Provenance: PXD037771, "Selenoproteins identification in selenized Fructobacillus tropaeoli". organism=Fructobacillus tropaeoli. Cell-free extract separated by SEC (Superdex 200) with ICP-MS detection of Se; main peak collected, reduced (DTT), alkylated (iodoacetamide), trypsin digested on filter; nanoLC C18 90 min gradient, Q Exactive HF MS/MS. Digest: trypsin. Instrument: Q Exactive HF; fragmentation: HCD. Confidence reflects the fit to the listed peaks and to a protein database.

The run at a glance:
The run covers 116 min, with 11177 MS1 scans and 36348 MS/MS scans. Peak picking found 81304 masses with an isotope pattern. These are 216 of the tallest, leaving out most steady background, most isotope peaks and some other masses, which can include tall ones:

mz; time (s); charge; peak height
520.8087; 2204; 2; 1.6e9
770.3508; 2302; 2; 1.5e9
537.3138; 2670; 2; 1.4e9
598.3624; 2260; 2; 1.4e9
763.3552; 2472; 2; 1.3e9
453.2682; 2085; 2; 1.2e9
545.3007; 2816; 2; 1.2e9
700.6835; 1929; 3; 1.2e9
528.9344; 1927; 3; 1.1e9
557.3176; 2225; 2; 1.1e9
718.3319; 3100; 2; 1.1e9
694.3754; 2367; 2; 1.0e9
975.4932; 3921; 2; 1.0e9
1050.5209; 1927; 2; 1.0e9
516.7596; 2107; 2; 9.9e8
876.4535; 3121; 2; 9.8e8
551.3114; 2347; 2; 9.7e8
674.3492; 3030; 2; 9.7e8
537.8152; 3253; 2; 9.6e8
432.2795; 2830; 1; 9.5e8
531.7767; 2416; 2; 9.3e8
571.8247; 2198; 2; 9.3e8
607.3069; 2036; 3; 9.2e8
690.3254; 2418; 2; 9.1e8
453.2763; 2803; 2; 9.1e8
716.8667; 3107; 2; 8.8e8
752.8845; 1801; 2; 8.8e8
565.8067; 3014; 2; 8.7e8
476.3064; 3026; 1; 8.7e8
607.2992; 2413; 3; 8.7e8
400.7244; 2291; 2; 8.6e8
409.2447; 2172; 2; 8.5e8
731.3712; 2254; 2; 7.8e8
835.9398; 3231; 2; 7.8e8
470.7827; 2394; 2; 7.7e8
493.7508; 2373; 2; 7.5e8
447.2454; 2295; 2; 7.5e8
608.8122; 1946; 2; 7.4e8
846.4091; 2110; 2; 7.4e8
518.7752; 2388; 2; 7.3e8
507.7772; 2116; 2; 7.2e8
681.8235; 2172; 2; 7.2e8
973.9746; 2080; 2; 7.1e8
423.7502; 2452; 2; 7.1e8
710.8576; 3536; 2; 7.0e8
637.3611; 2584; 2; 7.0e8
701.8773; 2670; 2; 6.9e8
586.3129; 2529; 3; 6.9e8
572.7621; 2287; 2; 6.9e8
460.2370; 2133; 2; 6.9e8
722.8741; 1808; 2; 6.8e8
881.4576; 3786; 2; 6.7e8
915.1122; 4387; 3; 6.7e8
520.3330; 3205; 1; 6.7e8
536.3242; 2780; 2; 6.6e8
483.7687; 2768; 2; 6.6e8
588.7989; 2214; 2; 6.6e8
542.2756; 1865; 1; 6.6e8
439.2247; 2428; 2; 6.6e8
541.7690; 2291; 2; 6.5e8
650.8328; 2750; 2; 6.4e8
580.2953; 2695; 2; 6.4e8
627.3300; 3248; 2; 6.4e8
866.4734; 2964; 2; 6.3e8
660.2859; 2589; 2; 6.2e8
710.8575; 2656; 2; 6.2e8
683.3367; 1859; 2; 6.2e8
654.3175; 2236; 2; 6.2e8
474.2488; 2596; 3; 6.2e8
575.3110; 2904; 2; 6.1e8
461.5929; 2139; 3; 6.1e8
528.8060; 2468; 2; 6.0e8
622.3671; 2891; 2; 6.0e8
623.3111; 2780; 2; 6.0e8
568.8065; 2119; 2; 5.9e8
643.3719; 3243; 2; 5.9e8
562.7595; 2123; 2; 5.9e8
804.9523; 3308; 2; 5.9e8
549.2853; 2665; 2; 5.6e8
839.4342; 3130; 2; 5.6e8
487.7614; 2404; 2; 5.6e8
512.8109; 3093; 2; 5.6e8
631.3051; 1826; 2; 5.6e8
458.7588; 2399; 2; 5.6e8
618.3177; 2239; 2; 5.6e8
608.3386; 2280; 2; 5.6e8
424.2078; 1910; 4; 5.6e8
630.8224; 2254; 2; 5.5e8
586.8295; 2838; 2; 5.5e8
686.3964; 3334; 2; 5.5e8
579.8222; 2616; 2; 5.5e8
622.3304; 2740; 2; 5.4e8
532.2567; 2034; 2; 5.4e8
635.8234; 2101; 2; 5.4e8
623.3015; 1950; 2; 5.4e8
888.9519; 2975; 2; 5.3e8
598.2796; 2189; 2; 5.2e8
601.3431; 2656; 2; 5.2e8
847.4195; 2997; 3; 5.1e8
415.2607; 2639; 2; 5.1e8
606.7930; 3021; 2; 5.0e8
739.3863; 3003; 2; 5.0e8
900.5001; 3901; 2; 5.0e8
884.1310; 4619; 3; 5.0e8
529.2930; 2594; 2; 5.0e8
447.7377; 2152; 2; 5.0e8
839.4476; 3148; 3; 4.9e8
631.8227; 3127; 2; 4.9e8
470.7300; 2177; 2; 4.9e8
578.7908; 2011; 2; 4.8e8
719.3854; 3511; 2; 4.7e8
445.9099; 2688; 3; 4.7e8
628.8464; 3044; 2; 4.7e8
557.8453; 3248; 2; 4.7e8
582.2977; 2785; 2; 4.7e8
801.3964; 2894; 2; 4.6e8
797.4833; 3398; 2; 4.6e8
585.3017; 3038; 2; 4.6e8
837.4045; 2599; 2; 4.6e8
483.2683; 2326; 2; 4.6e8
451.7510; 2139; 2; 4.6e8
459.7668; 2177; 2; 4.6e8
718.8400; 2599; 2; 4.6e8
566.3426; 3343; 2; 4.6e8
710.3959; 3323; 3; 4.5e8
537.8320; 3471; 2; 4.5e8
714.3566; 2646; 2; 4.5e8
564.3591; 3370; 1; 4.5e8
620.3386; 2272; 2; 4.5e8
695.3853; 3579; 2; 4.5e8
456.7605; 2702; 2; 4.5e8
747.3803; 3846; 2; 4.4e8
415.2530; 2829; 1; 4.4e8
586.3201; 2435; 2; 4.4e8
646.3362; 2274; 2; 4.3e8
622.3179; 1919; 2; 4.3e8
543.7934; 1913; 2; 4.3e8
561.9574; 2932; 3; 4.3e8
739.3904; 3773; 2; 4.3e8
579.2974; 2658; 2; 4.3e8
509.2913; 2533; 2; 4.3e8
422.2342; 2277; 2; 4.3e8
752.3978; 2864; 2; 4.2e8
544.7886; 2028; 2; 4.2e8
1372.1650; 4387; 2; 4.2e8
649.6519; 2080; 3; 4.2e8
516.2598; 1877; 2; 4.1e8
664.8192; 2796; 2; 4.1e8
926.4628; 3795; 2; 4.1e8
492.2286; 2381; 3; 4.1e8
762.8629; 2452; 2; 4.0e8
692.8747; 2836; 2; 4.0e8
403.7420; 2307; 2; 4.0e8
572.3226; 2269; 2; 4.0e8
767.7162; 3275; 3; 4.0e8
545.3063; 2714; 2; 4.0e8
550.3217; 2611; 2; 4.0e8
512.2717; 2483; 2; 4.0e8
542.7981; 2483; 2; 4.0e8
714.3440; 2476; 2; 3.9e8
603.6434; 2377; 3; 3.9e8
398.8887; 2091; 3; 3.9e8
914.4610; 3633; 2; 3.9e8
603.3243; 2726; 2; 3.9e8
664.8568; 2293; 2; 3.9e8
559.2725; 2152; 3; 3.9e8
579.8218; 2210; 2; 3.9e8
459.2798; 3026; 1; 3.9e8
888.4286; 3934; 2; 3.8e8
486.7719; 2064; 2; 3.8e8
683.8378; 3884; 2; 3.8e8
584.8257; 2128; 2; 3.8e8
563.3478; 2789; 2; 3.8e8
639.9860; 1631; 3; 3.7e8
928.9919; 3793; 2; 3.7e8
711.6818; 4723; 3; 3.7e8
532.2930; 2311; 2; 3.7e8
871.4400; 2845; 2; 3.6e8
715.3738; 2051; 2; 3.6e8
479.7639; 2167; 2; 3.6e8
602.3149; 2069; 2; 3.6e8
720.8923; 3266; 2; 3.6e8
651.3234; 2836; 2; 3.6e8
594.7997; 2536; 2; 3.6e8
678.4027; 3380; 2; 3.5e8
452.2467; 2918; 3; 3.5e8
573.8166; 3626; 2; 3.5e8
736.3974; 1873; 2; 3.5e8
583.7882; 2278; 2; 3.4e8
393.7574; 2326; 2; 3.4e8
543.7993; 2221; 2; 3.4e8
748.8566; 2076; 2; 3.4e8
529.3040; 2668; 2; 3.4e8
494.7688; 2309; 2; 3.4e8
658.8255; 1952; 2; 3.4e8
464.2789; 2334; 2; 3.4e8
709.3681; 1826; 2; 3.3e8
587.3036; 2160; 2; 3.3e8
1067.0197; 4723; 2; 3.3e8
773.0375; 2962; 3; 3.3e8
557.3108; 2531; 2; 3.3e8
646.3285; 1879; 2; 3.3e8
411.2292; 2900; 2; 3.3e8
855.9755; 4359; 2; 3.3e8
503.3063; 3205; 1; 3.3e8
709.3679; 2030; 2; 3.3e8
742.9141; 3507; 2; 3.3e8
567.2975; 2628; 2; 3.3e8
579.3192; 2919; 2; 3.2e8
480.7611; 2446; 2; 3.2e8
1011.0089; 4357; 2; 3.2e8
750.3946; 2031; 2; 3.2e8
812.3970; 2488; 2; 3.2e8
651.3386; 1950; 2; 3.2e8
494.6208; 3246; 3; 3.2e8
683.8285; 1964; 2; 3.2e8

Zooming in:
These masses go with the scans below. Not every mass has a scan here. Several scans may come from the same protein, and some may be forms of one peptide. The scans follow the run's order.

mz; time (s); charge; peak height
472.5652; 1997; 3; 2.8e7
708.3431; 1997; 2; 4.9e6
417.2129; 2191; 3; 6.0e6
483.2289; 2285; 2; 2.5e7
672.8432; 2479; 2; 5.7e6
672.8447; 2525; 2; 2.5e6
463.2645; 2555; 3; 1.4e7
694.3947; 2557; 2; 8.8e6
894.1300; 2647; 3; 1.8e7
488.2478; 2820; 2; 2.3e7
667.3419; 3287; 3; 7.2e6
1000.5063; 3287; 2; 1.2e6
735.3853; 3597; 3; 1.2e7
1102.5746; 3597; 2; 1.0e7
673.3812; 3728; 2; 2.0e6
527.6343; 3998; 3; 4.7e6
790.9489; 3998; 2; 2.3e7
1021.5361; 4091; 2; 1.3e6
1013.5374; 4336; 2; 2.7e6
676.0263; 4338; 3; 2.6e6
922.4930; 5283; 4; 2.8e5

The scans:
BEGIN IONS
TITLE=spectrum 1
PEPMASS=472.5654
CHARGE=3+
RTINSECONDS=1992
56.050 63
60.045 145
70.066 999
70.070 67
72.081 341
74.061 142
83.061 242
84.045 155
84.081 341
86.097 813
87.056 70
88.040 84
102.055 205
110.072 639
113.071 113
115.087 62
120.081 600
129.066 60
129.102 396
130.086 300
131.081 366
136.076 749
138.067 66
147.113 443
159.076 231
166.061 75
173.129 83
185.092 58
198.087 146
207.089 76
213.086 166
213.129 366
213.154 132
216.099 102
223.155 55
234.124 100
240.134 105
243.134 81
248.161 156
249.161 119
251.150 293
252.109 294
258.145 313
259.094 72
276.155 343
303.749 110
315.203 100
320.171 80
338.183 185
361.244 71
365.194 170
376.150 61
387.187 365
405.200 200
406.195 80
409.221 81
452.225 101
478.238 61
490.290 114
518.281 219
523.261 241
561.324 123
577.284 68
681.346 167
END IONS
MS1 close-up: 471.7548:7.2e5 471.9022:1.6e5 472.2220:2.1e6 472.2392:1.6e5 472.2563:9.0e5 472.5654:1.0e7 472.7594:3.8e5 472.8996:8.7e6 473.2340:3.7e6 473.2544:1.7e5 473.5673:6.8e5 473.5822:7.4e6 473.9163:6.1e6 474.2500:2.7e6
Match: ASLHNPDYLEEK
Reliability: secure, 99%
Ions assigned:
immonium S	60.045
immonium P	70.066
y1^2	74.061
immonium E-18	84.045
immonium K-17	84.081
immonium L/I	86.097
immonium N	87.056
immonium D	88.040
immonium E	102.055
immonium H	110.072
y1-18	129.102
y1-17	130.086
a2	131.081
immonium Y	136.076
y1	147.113
b2	159.076
int PD-28	185.092
int PD	213.086
int LH-28	223.155
int LE	243.134
int LH	251.150
int HN	252.109
y2-18	258.145
int EE	259.094
y2	276.155
int SLH-18	320.171
int SLH	338.183
int LHN	365.194
int PDY	376.150
y3-18	387.187
y3	405.200
int YLE	406.195
b4	409.221
int SLHN	452.225
y4	518.281
b5	523.261
y5	681.346

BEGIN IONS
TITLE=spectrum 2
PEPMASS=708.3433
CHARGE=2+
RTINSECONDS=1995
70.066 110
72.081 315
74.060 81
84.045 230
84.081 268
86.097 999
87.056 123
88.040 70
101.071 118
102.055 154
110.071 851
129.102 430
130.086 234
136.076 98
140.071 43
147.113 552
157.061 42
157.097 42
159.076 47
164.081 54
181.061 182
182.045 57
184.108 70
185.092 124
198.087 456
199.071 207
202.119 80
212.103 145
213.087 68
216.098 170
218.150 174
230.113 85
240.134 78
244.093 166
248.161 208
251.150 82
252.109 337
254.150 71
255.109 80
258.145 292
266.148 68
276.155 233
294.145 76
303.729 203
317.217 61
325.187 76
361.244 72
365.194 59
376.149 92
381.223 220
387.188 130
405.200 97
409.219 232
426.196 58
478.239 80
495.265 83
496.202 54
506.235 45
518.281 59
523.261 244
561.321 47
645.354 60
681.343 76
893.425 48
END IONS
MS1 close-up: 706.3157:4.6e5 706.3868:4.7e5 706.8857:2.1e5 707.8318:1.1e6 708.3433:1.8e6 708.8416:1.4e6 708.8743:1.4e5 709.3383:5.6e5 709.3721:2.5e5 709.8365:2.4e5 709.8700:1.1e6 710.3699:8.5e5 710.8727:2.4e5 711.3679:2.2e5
The same neutral mass as scan 1, in a different charge state and at about the same time. The peaks in common include that scan's b2, b4, b5, y1, y2, y3, y4 and y5.
Match: ASLHNPDYLEEK
Reliability: secure, 99%
Ions assigned:
immonium P	70.066
immonium E-18	84.045
immonium K-17	84.081
immonium L/I	86.097
immonium N	87.056
immonium D	88.040
immonium E	102.055
immonium H	110.071
y1-18	129.102
y1-17	130.086
immonium Y	136.076
y1	147.113
b2	159.076
int NP-28	184.108
int PD-28	185.092
int NP	212.103
int PD	213.087
int LH	251.150
int HN	252.109
b3-18	254.150
y2-18	258.145
y2	276.155
int LHN	365.194
int PDY	376.149
a4	381.223
y3-18	387.188
y3	405.200
b4	409.219
a5	495.265
b5-17	506.235
y4	518.281
b5	523.261
y5	681.343
y7	893.425

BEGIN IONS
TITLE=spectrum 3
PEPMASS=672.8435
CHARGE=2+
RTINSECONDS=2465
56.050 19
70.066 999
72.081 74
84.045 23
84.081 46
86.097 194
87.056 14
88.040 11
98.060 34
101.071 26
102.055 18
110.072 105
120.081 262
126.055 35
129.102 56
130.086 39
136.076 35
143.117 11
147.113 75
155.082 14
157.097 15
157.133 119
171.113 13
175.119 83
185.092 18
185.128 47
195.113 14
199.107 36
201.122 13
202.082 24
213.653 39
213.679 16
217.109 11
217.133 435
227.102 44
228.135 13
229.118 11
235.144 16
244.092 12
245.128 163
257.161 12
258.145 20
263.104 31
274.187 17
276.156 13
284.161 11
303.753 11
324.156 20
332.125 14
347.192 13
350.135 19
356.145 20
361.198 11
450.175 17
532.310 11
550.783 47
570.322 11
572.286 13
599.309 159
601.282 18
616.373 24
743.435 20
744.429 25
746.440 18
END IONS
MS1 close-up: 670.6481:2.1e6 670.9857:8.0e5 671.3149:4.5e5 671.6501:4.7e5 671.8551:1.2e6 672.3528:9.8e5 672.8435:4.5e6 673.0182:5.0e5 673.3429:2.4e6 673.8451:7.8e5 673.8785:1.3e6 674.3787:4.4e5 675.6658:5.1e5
Match: FPPEEEQTIVR
Reliability: secure, 99%
Ions assigned:
immonium P	70.066
immonium V	72.081
immonium E-18	84.045
immonium L/I	86.097
immonium Q	101.071
immonium E	102.055
immonium F	120.081
y1	175.119
int PP	195.113
int PE-28	199.107
a2	217.133
int PE	227.102
b2	245.128
y2-17	257.161
y2	274.187
int PPE	324.156
int PEE	356.145
y9^2	550.783
y10^2	599.309
y5	616.373

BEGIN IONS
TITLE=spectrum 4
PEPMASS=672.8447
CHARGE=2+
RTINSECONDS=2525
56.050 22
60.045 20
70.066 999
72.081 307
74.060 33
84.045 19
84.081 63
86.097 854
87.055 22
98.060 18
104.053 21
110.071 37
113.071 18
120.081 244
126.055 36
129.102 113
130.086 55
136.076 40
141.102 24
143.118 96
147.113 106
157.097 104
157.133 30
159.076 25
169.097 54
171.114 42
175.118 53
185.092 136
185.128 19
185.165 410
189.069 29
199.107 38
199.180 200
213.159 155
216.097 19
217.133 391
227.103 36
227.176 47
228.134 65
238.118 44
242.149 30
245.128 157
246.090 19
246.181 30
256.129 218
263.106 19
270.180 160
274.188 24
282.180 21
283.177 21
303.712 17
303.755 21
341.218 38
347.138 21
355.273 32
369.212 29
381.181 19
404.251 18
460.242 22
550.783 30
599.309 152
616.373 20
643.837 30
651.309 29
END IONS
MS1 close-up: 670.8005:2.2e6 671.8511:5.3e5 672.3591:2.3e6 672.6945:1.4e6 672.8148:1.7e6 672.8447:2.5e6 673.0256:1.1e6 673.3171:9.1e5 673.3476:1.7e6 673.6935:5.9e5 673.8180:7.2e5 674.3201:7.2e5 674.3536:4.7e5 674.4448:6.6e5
The same precursor as scan 3. Recurring here: that scan's b2, y1, y2, y5, y9^2 and y10^2.
Match: FPPEEEQTIVR
Reliability: probable, 95%
Ions assigned:
immonium P	70.066
immonium V	72.081
immonium T	74.060
immonium E-18	84.045
immonium L/I	86.097
immonium F	120.081
y1	175.118
int IV-28	185.165
int PE-28	199.107
int IV	213.159
a2	217.133
int PE	227.103
b2	245.128
y2	274.188
y9^2	550.783
y10^2	599.309
y5	616.373

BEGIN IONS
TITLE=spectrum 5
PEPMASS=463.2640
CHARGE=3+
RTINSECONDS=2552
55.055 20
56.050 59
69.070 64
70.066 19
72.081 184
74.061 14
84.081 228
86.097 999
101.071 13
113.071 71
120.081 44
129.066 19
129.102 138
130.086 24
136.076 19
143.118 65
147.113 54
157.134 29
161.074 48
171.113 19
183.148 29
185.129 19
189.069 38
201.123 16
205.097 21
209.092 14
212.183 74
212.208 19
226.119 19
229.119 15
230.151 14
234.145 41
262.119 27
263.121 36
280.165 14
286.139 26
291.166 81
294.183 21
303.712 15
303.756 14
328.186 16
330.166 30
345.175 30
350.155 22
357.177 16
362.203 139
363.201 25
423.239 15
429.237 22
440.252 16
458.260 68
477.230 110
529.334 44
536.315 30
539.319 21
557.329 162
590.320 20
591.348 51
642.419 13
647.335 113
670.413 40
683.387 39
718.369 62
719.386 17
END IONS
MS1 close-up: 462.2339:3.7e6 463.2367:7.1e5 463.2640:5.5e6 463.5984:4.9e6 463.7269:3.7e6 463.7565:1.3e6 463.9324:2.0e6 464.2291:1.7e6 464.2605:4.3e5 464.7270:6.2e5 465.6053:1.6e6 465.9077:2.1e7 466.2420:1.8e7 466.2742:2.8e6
Match: KTDLVIAGIDAGSK
Reliability: secure, 99%
Ions assigned:
immonium V	72.081
y1^2	74.061
immonium K-17	84.081
immonium L/I	86.097
int AG-28	101.071
int AG	129.066
y1-18	129.102
y1-17	130.086
int GI-28	143.118
y1	147.113
int IA-28	157.134
int GI	171.113
int IA	185.129
int DL-28	201.123
int DL	229.119
b2	230.151
y2	234.145
int GID	286.139
y3	291.166
int DLV	328.186
int TDL	330.166
b3	345.175
int AGID	357.177
y4	362.203
int TDLV	429.237
b4-18	440.252
b4	458.260
y5	477.230
a5	529.334
b5-18	539.319
b5	557.329
y6	590.320
a6	642.419
y7	647.335
b6	670.413
y8	718.369

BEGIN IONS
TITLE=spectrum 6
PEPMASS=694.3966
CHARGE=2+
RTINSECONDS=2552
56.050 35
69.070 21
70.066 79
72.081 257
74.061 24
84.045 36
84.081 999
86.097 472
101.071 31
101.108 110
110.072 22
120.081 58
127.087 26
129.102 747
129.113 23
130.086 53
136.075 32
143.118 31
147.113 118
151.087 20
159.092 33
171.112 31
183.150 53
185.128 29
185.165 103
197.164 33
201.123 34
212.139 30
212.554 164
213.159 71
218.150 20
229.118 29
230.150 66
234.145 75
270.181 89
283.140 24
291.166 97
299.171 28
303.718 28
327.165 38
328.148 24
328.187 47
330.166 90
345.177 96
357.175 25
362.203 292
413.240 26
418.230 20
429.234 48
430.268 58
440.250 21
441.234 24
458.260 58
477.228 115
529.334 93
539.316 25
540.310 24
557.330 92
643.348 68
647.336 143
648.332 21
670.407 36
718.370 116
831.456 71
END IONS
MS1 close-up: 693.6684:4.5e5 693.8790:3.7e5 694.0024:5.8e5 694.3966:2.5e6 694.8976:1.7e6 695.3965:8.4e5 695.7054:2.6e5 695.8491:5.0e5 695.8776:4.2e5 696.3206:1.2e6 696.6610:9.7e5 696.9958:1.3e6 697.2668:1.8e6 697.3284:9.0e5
The same neutral mass as scan 5, at another charge and at about the same time. The peaks in common include that scan's b6, y1, y2, y3, y4, y5, y7 and y8.
Match: KTDLVIAGIDAGSK
Reliability: secure, 99%
Ions assigned:
immonium V	72.081
immonium T	74.061
immonium K-17	84.081
immonium L/I	86.097
a1	101.108
y1-18	129.102
y1-17	130.086
int GI-28	143.118
y1	147.113
int GI	171.112
int IA	185.128
int LV-28	185.165
int DL-28	201.123
b2-18	212.139
int LV	213.159
int DL	229.118
b2	230.150
y2	234.145
y3	291.166
b3-18	327.165
b3-17	328.148
int DLV	328.187
int TDL	330.166
b3	345.177
int AGID	357.175
y4	362.203
int TDLV	429.234
a4	430.268
b4-18	440.250
b4-17	441.234
b4	458.260
y5	477.228
a5	529.334
b5-18	539.316
b5	557.330
y7	647.336
b6	670.407
y8	718.370
y9	831.456

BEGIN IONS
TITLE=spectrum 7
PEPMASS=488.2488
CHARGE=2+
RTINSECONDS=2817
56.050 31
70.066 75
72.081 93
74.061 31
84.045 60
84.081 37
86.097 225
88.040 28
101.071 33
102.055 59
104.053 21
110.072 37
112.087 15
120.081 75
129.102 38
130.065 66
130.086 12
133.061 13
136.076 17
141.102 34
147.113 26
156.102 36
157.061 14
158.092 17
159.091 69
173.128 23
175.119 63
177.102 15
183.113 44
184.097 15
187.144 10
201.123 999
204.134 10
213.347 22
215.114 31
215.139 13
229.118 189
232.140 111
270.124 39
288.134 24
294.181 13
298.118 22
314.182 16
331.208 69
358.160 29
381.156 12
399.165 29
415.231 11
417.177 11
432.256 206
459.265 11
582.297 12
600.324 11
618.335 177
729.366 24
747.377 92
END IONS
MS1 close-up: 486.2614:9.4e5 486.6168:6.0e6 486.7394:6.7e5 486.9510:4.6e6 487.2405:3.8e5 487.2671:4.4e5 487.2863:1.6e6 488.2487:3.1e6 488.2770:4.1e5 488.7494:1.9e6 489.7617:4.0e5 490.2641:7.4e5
Match: DIEWTVGR
Reliability: secure, 99%
Ions assigned:
immonium V	72.081
immonium T	74.061
immonium E-18	84.045
immonium L/I	86.097
a1	88.040
immonium E	102.055
immonium R-17	112.087
y1-17	158.092
immonium W	159.091
y1	175.119
a2	201.123
y2-17	215.114
b2	229.118
y2	232.140
int WT-18	270.124
int WT	288.134
y3-17	314.182
y3	331.208
b3	358.160
int EWT-18	399.165
y4-17	415.231
int EWT	417.177
y4	432.256
y5-18	600.324
y5	618.335
y6-18	729.366
y6	747.377

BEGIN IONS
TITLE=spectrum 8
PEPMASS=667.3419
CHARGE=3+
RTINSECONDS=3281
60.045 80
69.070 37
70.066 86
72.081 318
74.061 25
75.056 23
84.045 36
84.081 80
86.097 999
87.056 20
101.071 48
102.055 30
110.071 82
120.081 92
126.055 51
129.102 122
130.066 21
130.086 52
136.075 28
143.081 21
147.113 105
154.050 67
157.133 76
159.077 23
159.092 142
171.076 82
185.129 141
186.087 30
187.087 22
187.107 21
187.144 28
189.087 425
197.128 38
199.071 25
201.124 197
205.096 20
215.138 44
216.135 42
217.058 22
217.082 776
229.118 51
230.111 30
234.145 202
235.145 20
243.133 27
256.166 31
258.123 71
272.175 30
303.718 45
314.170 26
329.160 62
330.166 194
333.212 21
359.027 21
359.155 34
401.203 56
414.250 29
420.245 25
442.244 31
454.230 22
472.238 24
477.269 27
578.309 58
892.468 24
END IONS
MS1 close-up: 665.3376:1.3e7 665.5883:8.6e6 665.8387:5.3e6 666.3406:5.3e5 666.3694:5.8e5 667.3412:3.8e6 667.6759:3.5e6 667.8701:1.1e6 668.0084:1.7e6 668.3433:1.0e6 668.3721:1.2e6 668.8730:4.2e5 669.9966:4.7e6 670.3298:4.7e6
Match: SEIAAWLEAHGASVTGSVSK
Reliability: secure, 99%
Ions assigned:
a1	60.045
immonium V	72.081
y1^2	74.061
immonium E-18	84.045
immonium K-17	84.081
immonium L/I	86.097
immonium E	102.055
immonium H	110.071
y1-18	129.102
y1-17	130.086
int AA	143.081
y1	147.113
int IA-28	157.133
int AS	159.077
immonium W	159.092
int IA	185.129
int SV	187.107
a2	189.087
b2-18	199.071
int VT	201.124
int EI-28	215.138
y2-18	216.135
b2	217.082
y2	234.145
int EI	243.133
int IAA	256.166
int AW	258.123
int EIA	314.170
int AAW	329.160
b3	330.166
y3	333.212
b4	401.203
y4	420.245
int IAAW	442.244
b5-18	454.230
b5	472.238
y5	477.269
y6	578.309
y10	892.468

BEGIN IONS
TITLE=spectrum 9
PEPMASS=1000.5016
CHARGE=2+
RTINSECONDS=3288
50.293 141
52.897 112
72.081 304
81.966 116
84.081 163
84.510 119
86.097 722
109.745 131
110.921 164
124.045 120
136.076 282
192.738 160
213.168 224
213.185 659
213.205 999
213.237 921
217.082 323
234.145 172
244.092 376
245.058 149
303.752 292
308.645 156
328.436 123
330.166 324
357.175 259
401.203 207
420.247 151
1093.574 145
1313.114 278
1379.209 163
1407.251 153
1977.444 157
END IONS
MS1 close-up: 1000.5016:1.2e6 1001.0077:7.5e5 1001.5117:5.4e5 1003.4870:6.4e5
The same neutral mass as scan 8, at another charge and at about the same time. Recurring here: scan 8's b2, b3, b4, y2 and y4.
Match: SEIAAWLEAHGASVTGSVSK
Reliability: probable, 90%
Ions assigned:
immonium V	72.081
immonium K-17	84.081
immonium L/I	86.097
b2	217.082
y2	234.145
b3	330.166
b4	401.203
y4	420.247

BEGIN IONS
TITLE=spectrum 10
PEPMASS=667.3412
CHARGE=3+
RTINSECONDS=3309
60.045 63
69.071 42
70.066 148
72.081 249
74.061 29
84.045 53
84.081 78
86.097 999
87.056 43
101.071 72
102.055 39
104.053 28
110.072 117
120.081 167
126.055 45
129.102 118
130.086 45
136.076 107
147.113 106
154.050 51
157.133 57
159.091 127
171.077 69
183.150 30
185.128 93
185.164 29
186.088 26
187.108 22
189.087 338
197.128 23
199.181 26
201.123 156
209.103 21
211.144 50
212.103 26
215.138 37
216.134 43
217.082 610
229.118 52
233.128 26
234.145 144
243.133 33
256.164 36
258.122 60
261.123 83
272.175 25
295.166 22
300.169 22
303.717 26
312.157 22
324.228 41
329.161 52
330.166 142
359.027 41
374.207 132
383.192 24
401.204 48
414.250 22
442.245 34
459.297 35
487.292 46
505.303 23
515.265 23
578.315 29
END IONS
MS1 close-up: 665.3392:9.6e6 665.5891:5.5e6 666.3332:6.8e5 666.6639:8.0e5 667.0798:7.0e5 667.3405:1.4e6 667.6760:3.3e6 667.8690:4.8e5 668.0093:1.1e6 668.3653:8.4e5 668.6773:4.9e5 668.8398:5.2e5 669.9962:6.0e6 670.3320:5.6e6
The same precursor as scan 8 and at about the same time. Recurring here: that scan's b2, b3, b4, y1, y1^2, y2 and y6.
Match: SEIAAWLEAHGASVTGSVSK
Reliability: probable, 90%
Ions assigned:
a1	60.045
immonium V	72.081
y1^2	74.061
immonium E-18	84.045
immonium K-17	84.081
immonium L/I	86.097
immonium E	102.055
immonium H	110.072
y1-18	129.102
y1-17	130.086
y1	147.113
int IA-28	157.133
immonium W	159.091
int IA	185.128
int SV	187.108
a2	189.087
int VT	201.123
int AH	209.103
int EI-28	215.138
y2-18	216.134
b2	217.082
y2	234.145
int EI	243.133
int IAA	256.164
int AW	258.122
int WL-28	272.175
int WL	300.169
b3-18	312.157
int AAW	329.161
b3	330.166
b4-18	383.192
b4	401.204
int IAAW	442.245
y11^2	515.265
y6	578.315

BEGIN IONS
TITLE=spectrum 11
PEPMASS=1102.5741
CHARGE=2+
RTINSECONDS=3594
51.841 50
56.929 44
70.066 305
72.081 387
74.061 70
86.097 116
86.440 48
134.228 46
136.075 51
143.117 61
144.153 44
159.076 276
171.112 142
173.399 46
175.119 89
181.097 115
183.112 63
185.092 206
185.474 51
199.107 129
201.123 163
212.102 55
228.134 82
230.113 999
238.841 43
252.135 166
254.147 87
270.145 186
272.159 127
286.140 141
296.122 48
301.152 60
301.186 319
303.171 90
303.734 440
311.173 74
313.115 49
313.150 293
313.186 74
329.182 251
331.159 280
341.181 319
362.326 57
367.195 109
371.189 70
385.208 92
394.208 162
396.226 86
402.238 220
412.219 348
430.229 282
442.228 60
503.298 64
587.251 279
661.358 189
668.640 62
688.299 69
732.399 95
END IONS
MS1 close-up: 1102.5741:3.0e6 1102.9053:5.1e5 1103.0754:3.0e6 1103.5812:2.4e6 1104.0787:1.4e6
Match: TGAVTPTAAMDPVFLAGTTVQR
Reliability: probable, 90%
Ions assigned:
immonium P	70.066
immonium V	72.081
a1	74.061
immonium L/I	86.097
int AV-28	143.117
b2	159.076
int AV	171.112
y1	175.119
int TP-18	181.097
int VT-18	183.112
int TP	199.107
int VT	201.123
b3-18	212.102
int VQ	228.134
b3	230.113
int PTA-18	252.135
int PTA	270.145
int AVT	272.159
a4	301.186
b4-18	311.173
b4	329.182
int AGTT	331.159
int PTAA	341.181
int TPTA	371.189
a5	402.238
b5-18	412.219
b5	430.229
y4	503.298
int PTAAMD	587.251
y6	661.358
y7	732.399

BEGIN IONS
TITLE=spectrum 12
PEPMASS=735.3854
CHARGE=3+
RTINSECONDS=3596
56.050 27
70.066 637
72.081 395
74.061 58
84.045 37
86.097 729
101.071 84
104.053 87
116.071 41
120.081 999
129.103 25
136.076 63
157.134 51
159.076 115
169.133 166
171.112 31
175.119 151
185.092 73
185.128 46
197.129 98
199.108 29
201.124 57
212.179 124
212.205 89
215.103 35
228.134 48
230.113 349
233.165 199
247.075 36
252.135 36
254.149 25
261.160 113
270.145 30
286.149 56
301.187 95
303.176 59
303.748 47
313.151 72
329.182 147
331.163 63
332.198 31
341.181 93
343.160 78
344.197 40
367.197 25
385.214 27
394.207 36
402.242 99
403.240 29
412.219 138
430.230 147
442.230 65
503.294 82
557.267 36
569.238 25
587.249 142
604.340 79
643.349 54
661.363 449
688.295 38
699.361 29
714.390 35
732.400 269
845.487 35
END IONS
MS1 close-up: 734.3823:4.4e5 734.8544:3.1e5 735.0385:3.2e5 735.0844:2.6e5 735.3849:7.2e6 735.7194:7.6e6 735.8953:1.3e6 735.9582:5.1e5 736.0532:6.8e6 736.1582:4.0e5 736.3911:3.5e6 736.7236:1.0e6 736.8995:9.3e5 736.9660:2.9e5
The same neutral mass as scan 11, in a different charge state and at about the same time. Shared peaks include scan 11's b2, b3, b4, b5, y1, y4, y6 and y7.
Match: TGAVTPTAAMDPVFLAGTTVQR
Reliability: secure, 99%
Ions assigned:
immonium P	70.066
immonium V	72.081
a1	74.061
immonium Q-17	84.045
immonium L/I	86.097
immonium Q	101.071
immonium M	104.053
immonium F	120.081
int LA-28	157.134
b2	159.076
int PV-28	169.133
int AV	171.112
y1	175.119
int LA	185.128
int PV	197.129
int TP	199.108
int VT	201.124
int VQ	228.134
b3	230.113
int FL-28	233.165
int MD	247.075
int PTA-18	252.135
int FL	261.160
int PTA	270.145
y2-17	286.149
a4	301.187
y2	303.176
b4	329.182
int AGTT	331.163
int FLA	332.198
int PTAA	341.181
int PVF	344.197
y3	402.242
b5-18	412.219
b5	430.230
y4	503.294
int PTAAMD	587.249
y5	604.340
y6-18	643.349
y6	661.363
b8	699.361
y7-18	714.390
y7	732.400
y8	845.487

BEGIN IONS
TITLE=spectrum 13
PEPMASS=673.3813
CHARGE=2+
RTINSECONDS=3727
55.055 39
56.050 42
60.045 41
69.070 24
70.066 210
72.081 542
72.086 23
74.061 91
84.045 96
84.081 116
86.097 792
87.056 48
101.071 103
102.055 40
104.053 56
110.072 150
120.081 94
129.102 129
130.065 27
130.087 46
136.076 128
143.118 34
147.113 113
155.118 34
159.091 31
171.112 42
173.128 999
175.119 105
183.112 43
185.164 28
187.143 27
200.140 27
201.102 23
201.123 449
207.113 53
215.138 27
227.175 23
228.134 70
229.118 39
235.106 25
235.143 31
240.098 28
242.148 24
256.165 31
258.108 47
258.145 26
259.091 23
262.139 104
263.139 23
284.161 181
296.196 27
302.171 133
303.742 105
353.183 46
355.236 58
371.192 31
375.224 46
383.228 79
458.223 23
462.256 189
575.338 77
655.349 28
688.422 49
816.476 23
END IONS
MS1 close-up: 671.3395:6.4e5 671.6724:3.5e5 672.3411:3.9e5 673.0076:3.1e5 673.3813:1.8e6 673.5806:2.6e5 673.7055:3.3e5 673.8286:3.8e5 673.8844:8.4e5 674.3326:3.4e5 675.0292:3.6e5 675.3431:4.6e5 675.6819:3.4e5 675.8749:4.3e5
Match: SLTVEQLLSLDK
Reliability: secure, 99%
Ions assigned:
a1	60.045
immonium V	72.081
immonium T	74.061
immonium E-18	84.045
immonium K-17	84.081
immonium L/I	86.097
immonium Q	101.071
immonium E	102.055
y1-18	129.102
y1-17	130.087
y1	147.113
a2	173.128
b2-18	183.112
int LT-28	187.143
b2	201.123
int LT	215.138
int LL	227.175
int VE	229.118
int EQ-18	240.098
int QL	242.148
int EQ	258.108
y2	262.139
b3-18	284.161
b3	302.171
int EQL-18	353.183
int QLL	355.236
int EQL	371.192
y3	375.224
b4-18	383.228
int TVEQ	458.223
y4	462.256
y5	575.338
y6	688.422
y7	816.476

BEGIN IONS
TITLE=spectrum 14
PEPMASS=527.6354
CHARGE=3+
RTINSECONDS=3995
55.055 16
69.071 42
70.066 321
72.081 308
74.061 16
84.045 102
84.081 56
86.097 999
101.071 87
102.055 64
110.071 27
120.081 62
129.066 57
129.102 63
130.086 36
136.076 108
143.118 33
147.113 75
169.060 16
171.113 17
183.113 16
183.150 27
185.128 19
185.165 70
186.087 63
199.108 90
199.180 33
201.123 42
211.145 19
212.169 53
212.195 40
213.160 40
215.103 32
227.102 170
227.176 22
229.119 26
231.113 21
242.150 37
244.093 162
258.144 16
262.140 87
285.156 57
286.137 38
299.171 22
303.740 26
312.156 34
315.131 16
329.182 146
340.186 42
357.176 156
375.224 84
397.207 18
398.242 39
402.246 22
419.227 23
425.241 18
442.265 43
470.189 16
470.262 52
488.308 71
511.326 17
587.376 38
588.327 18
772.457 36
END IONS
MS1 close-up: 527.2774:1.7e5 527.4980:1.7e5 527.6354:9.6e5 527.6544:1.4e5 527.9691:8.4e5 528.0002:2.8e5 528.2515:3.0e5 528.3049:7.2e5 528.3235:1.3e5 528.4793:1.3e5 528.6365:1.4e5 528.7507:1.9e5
Match: AGDIIPEIGQVILDK
Reliability: secure, 99%
Ions assigned:
immonium P	70.066
immonium V	72.081
y1^2	74.061
immonium E-18	84.045
immonium K-17	84.081
immonium L/I	86.097
a2	101.071
immonium E	102.055
b2	129.066
y1-18	129.102
y1-17	130.086
int IG-28	143.118
y1	147.113
int IG	171.113
int IP-28	183.150
int VI-28	185.165
int GQ	186.087
int PE-28	199.108
int II-28	199.180
int DI-28	201.123
int IP	211.145
int VI	213.160
int PE	227.102
int II	227.176
int DI	229.119
b3	244.093
y2	262.140
int GQV	285.156
int GDI	286.137
int IGQ	299.171
a4	329.182
int IPE	340.186
b4	357.176
y3	375.224
int PEIG	397.207
int IGQV	398.242
a5	442.265
b5	470.262
y4	488.308
y5	587.376
y7	772.457

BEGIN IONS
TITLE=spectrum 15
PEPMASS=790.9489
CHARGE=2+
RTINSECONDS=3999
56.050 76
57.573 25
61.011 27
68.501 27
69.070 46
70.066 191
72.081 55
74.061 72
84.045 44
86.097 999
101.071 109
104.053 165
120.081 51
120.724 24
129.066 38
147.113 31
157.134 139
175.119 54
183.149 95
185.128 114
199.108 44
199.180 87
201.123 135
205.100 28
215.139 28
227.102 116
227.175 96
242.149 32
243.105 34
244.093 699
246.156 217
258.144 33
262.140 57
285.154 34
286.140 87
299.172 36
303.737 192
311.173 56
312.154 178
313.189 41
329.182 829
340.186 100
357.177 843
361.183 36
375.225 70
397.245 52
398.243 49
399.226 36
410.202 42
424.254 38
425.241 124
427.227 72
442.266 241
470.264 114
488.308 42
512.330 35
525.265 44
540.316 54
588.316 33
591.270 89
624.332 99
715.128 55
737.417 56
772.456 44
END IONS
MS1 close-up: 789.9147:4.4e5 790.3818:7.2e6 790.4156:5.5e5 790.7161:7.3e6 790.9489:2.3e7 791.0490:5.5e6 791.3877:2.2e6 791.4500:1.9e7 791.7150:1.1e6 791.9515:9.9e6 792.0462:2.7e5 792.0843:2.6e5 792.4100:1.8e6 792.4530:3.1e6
Same neutral mass as scan 14, at another charge and at about the same time. Recurring here: scan 14's b3, b4, b5, y1, y2, y3, y4 and y7.
Match: AGDIIPEIGQVILDK
Reliability: secure, 99%
Ions assigned:
immonium P	70.066
immonium V	72.081
immonium E-18	84.045
immonium L/I	86.097
a2	101.071
b2	129.066
y1	147.113
int PE-28	199.108
int II-28	199.180
int PE	227.102
int II	227.175
b3	244.093
y2	262.140
int GQV	285.154
int GDI	286.140
int IGQ	299.172
a4	329.182
int IPE	340.186
b4	357.177
y3	375.225
int IGQV	398.243
int GDII	399.226
a5	442.266
b5	470.264
y4	488.308
int PEIGQ	525.265
int PEIGQV	624.332
y7	772.456
Likely co-fragmented peptide: AIQNITSFDNTMIDTITEDAR/3 at m/z 790.38, with y1 175.119, b2 185.128, y2 246.156, b3 313.189, y3 361.183, b4 427.227, b5 540.316, y5 591.270

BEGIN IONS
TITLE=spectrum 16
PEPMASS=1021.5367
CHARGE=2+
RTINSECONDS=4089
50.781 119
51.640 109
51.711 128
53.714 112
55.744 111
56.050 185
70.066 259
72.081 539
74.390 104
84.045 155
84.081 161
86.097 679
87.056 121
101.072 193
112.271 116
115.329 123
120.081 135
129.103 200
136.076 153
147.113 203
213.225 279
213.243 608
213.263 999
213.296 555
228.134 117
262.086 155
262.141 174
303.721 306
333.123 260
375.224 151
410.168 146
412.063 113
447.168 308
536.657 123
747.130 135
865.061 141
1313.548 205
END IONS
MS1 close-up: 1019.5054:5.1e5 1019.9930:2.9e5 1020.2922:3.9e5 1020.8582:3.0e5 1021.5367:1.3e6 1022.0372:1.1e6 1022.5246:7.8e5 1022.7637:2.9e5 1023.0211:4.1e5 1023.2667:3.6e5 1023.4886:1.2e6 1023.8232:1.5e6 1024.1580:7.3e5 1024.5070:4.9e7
Match: NAM[Oxidation]NIDGLGPQIVSQLLDK
Reliability: probable, 90%
Ions assigned:
immonium P	70.066
immonium V	72.081
immonium Q-17	84.045
immonium K-17	84.081
immonium L/I	86.097
a1	87.056
immonium Q	101.072
y1-18	129.103
y1	147.113
int GLG	228.134
y2	262.141
b3	333.123
y3	375.224
b4	447.168

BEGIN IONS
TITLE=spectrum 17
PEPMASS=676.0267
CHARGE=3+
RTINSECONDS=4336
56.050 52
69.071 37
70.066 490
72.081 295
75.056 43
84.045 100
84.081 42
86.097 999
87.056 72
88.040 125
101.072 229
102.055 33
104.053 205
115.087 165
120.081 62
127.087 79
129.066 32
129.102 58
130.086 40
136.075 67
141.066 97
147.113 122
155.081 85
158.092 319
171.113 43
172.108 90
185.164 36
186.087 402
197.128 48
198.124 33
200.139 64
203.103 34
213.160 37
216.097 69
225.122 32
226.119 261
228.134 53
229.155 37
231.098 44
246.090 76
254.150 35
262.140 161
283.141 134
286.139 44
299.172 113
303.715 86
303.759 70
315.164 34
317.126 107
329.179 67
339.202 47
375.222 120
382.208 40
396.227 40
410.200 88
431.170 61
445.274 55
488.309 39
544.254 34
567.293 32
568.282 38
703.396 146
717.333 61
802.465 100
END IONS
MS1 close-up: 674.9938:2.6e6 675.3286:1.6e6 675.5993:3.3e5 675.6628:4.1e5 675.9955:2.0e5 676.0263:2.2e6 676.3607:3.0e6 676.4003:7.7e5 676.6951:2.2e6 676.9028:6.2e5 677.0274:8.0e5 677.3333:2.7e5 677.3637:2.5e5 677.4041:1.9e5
Against scan 16, the neutral mass is about 16.00 Da lighter. The peaks in common include scan 16's y1, y2 and y3. Moved by the same mass: scan 16's b3 to 317.126, b4 to 431.170.
Match: NAMNIDGLGPQIVSQLLDK
Reliability: secure, 99%
Ions assigned:
immonium P	70.066
immonium V	72.081
immonium Q-17	84.045
immonium K-17	84.081
immonium L/I	86.097
a1	87.056
immonium D	88.040
immonium Q	101.072
immonium M	104.053
int GP-28	127.087
y1-18	129.102
y1-17	130.086
y1	147.113
int GP	155.081
a2	158.092
int GL	171.113
int IV-28	185.164
b2	186.087
int PQ-28	198.124
int NI-28	200.139
int IV	213.160
int SQ	216.097
int PQ	226.119
int NI	228.134
int MN	246.090
y2	262.140
int GPQ	283.141
int IDG	286.139
int VSQ	315.164
b3	317.126
int SQL	329.179
int PQI	339.202
y3	375.222
b4	431.170
y4	488.309
b5	544.254
y6	703.396
y7	802.465

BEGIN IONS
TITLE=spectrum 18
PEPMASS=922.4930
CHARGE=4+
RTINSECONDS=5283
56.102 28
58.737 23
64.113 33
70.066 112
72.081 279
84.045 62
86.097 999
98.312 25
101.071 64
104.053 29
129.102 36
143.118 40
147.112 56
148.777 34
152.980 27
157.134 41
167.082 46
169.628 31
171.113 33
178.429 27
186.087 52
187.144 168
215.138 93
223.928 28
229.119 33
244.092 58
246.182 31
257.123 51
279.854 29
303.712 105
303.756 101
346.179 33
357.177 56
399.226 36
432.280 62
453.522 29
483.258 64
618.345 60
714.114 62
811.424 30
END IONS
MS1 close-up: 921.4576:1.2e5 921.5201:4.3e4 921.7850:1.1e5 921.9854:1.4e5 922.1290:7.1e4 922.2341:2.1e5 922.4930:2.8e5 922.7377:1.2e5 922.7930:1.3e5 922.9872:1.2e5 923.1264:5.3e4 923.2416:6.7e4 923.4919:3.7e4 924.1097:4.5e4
Match: TIMANFQDLPSLGQASVDQIVAIDGIGQAIADSVVK selected as M+2
Reliability: uncertain, 55%
Ions assigned:
immonium P	70.066
immonium V	72.081
immonium Q-17	84.045
immonium L/I	86.097
immonium Q	101.071
immonium M	104.053
y1-18	129.102
int LG-28	143.118
y1	147.112
int LG	171.113
int AN	186.087
a2	187.144
b2	215.138
int DL	229.119
int QD	244.092
y2	246.182
int GQA	257.123
b3	346.179
int QDL	357.177
int VAID	399.226
y4	432.280
int PSLGQ	483.258
y6	618.345

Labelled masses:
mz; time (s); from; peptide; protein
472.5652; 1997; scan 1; ASLHNPDYLEEK; ligA
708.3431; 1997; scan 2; ASLHNPDYLEEK; ligA
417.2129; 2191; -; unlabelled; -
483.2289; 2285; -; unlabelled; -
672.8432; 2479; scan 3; FPPEEEQTIVR; ligA
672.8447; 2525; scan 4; FPPEEEQTIVR; ligA
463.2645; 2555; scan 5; KTDLVIAGIDAGSK; ligA
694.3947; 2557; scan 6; KTDLVIAGIDAGSK; ligA
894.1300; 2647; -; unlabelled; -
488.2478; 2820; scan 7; DIEWTVGR; ligA
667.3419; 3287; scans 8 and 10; SEIAAWLEAHGASVTGSVSK; ligA
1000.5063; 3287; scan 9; SEIAAWLEAHGASVTGSVSK; ligA
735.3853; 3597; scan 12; TGAVTPTAAMDPVFLAGTTVQR; ligA
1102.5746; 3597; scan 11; TGAVTPTAAMDPVFLAGTTVQR; ligA
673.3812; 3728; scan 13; SLTVEQLLSLDK; ligA
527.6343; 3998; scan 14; AGDIIPEIGQVILDK; ligA
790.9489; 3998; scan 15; AGDIIPEIGQVILDK; ligA
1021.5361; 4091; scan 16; NAM[Oxidation]NIDGLGPQIVSQLLDK; ligA
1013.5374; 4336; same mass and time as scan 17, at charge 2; NAMNIDGLGPQIVSQLLDK; ligA
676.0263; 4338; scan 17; NAMNIDGLGPQIVSQLLDK; ligA
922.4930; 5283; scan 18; TIMANFQDLPSLGQASVDQIVAIDGIGQAIADSVVK selected as M+2 (uncertain); ligA, if the peptide is right

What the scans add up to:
- Scans 1, 2, 3, 4, 5, 6, 7, 8, 9, 10, 11, 12, 13, 14, 15, 16 and 17: 9 peptides of DNA ligase (ligA, A0A3F3HF33). These scans cover residues 321-373, 386-400, 452-470, 481-492 and 620-653 of its 679 residues. Scan 18 may belong here too.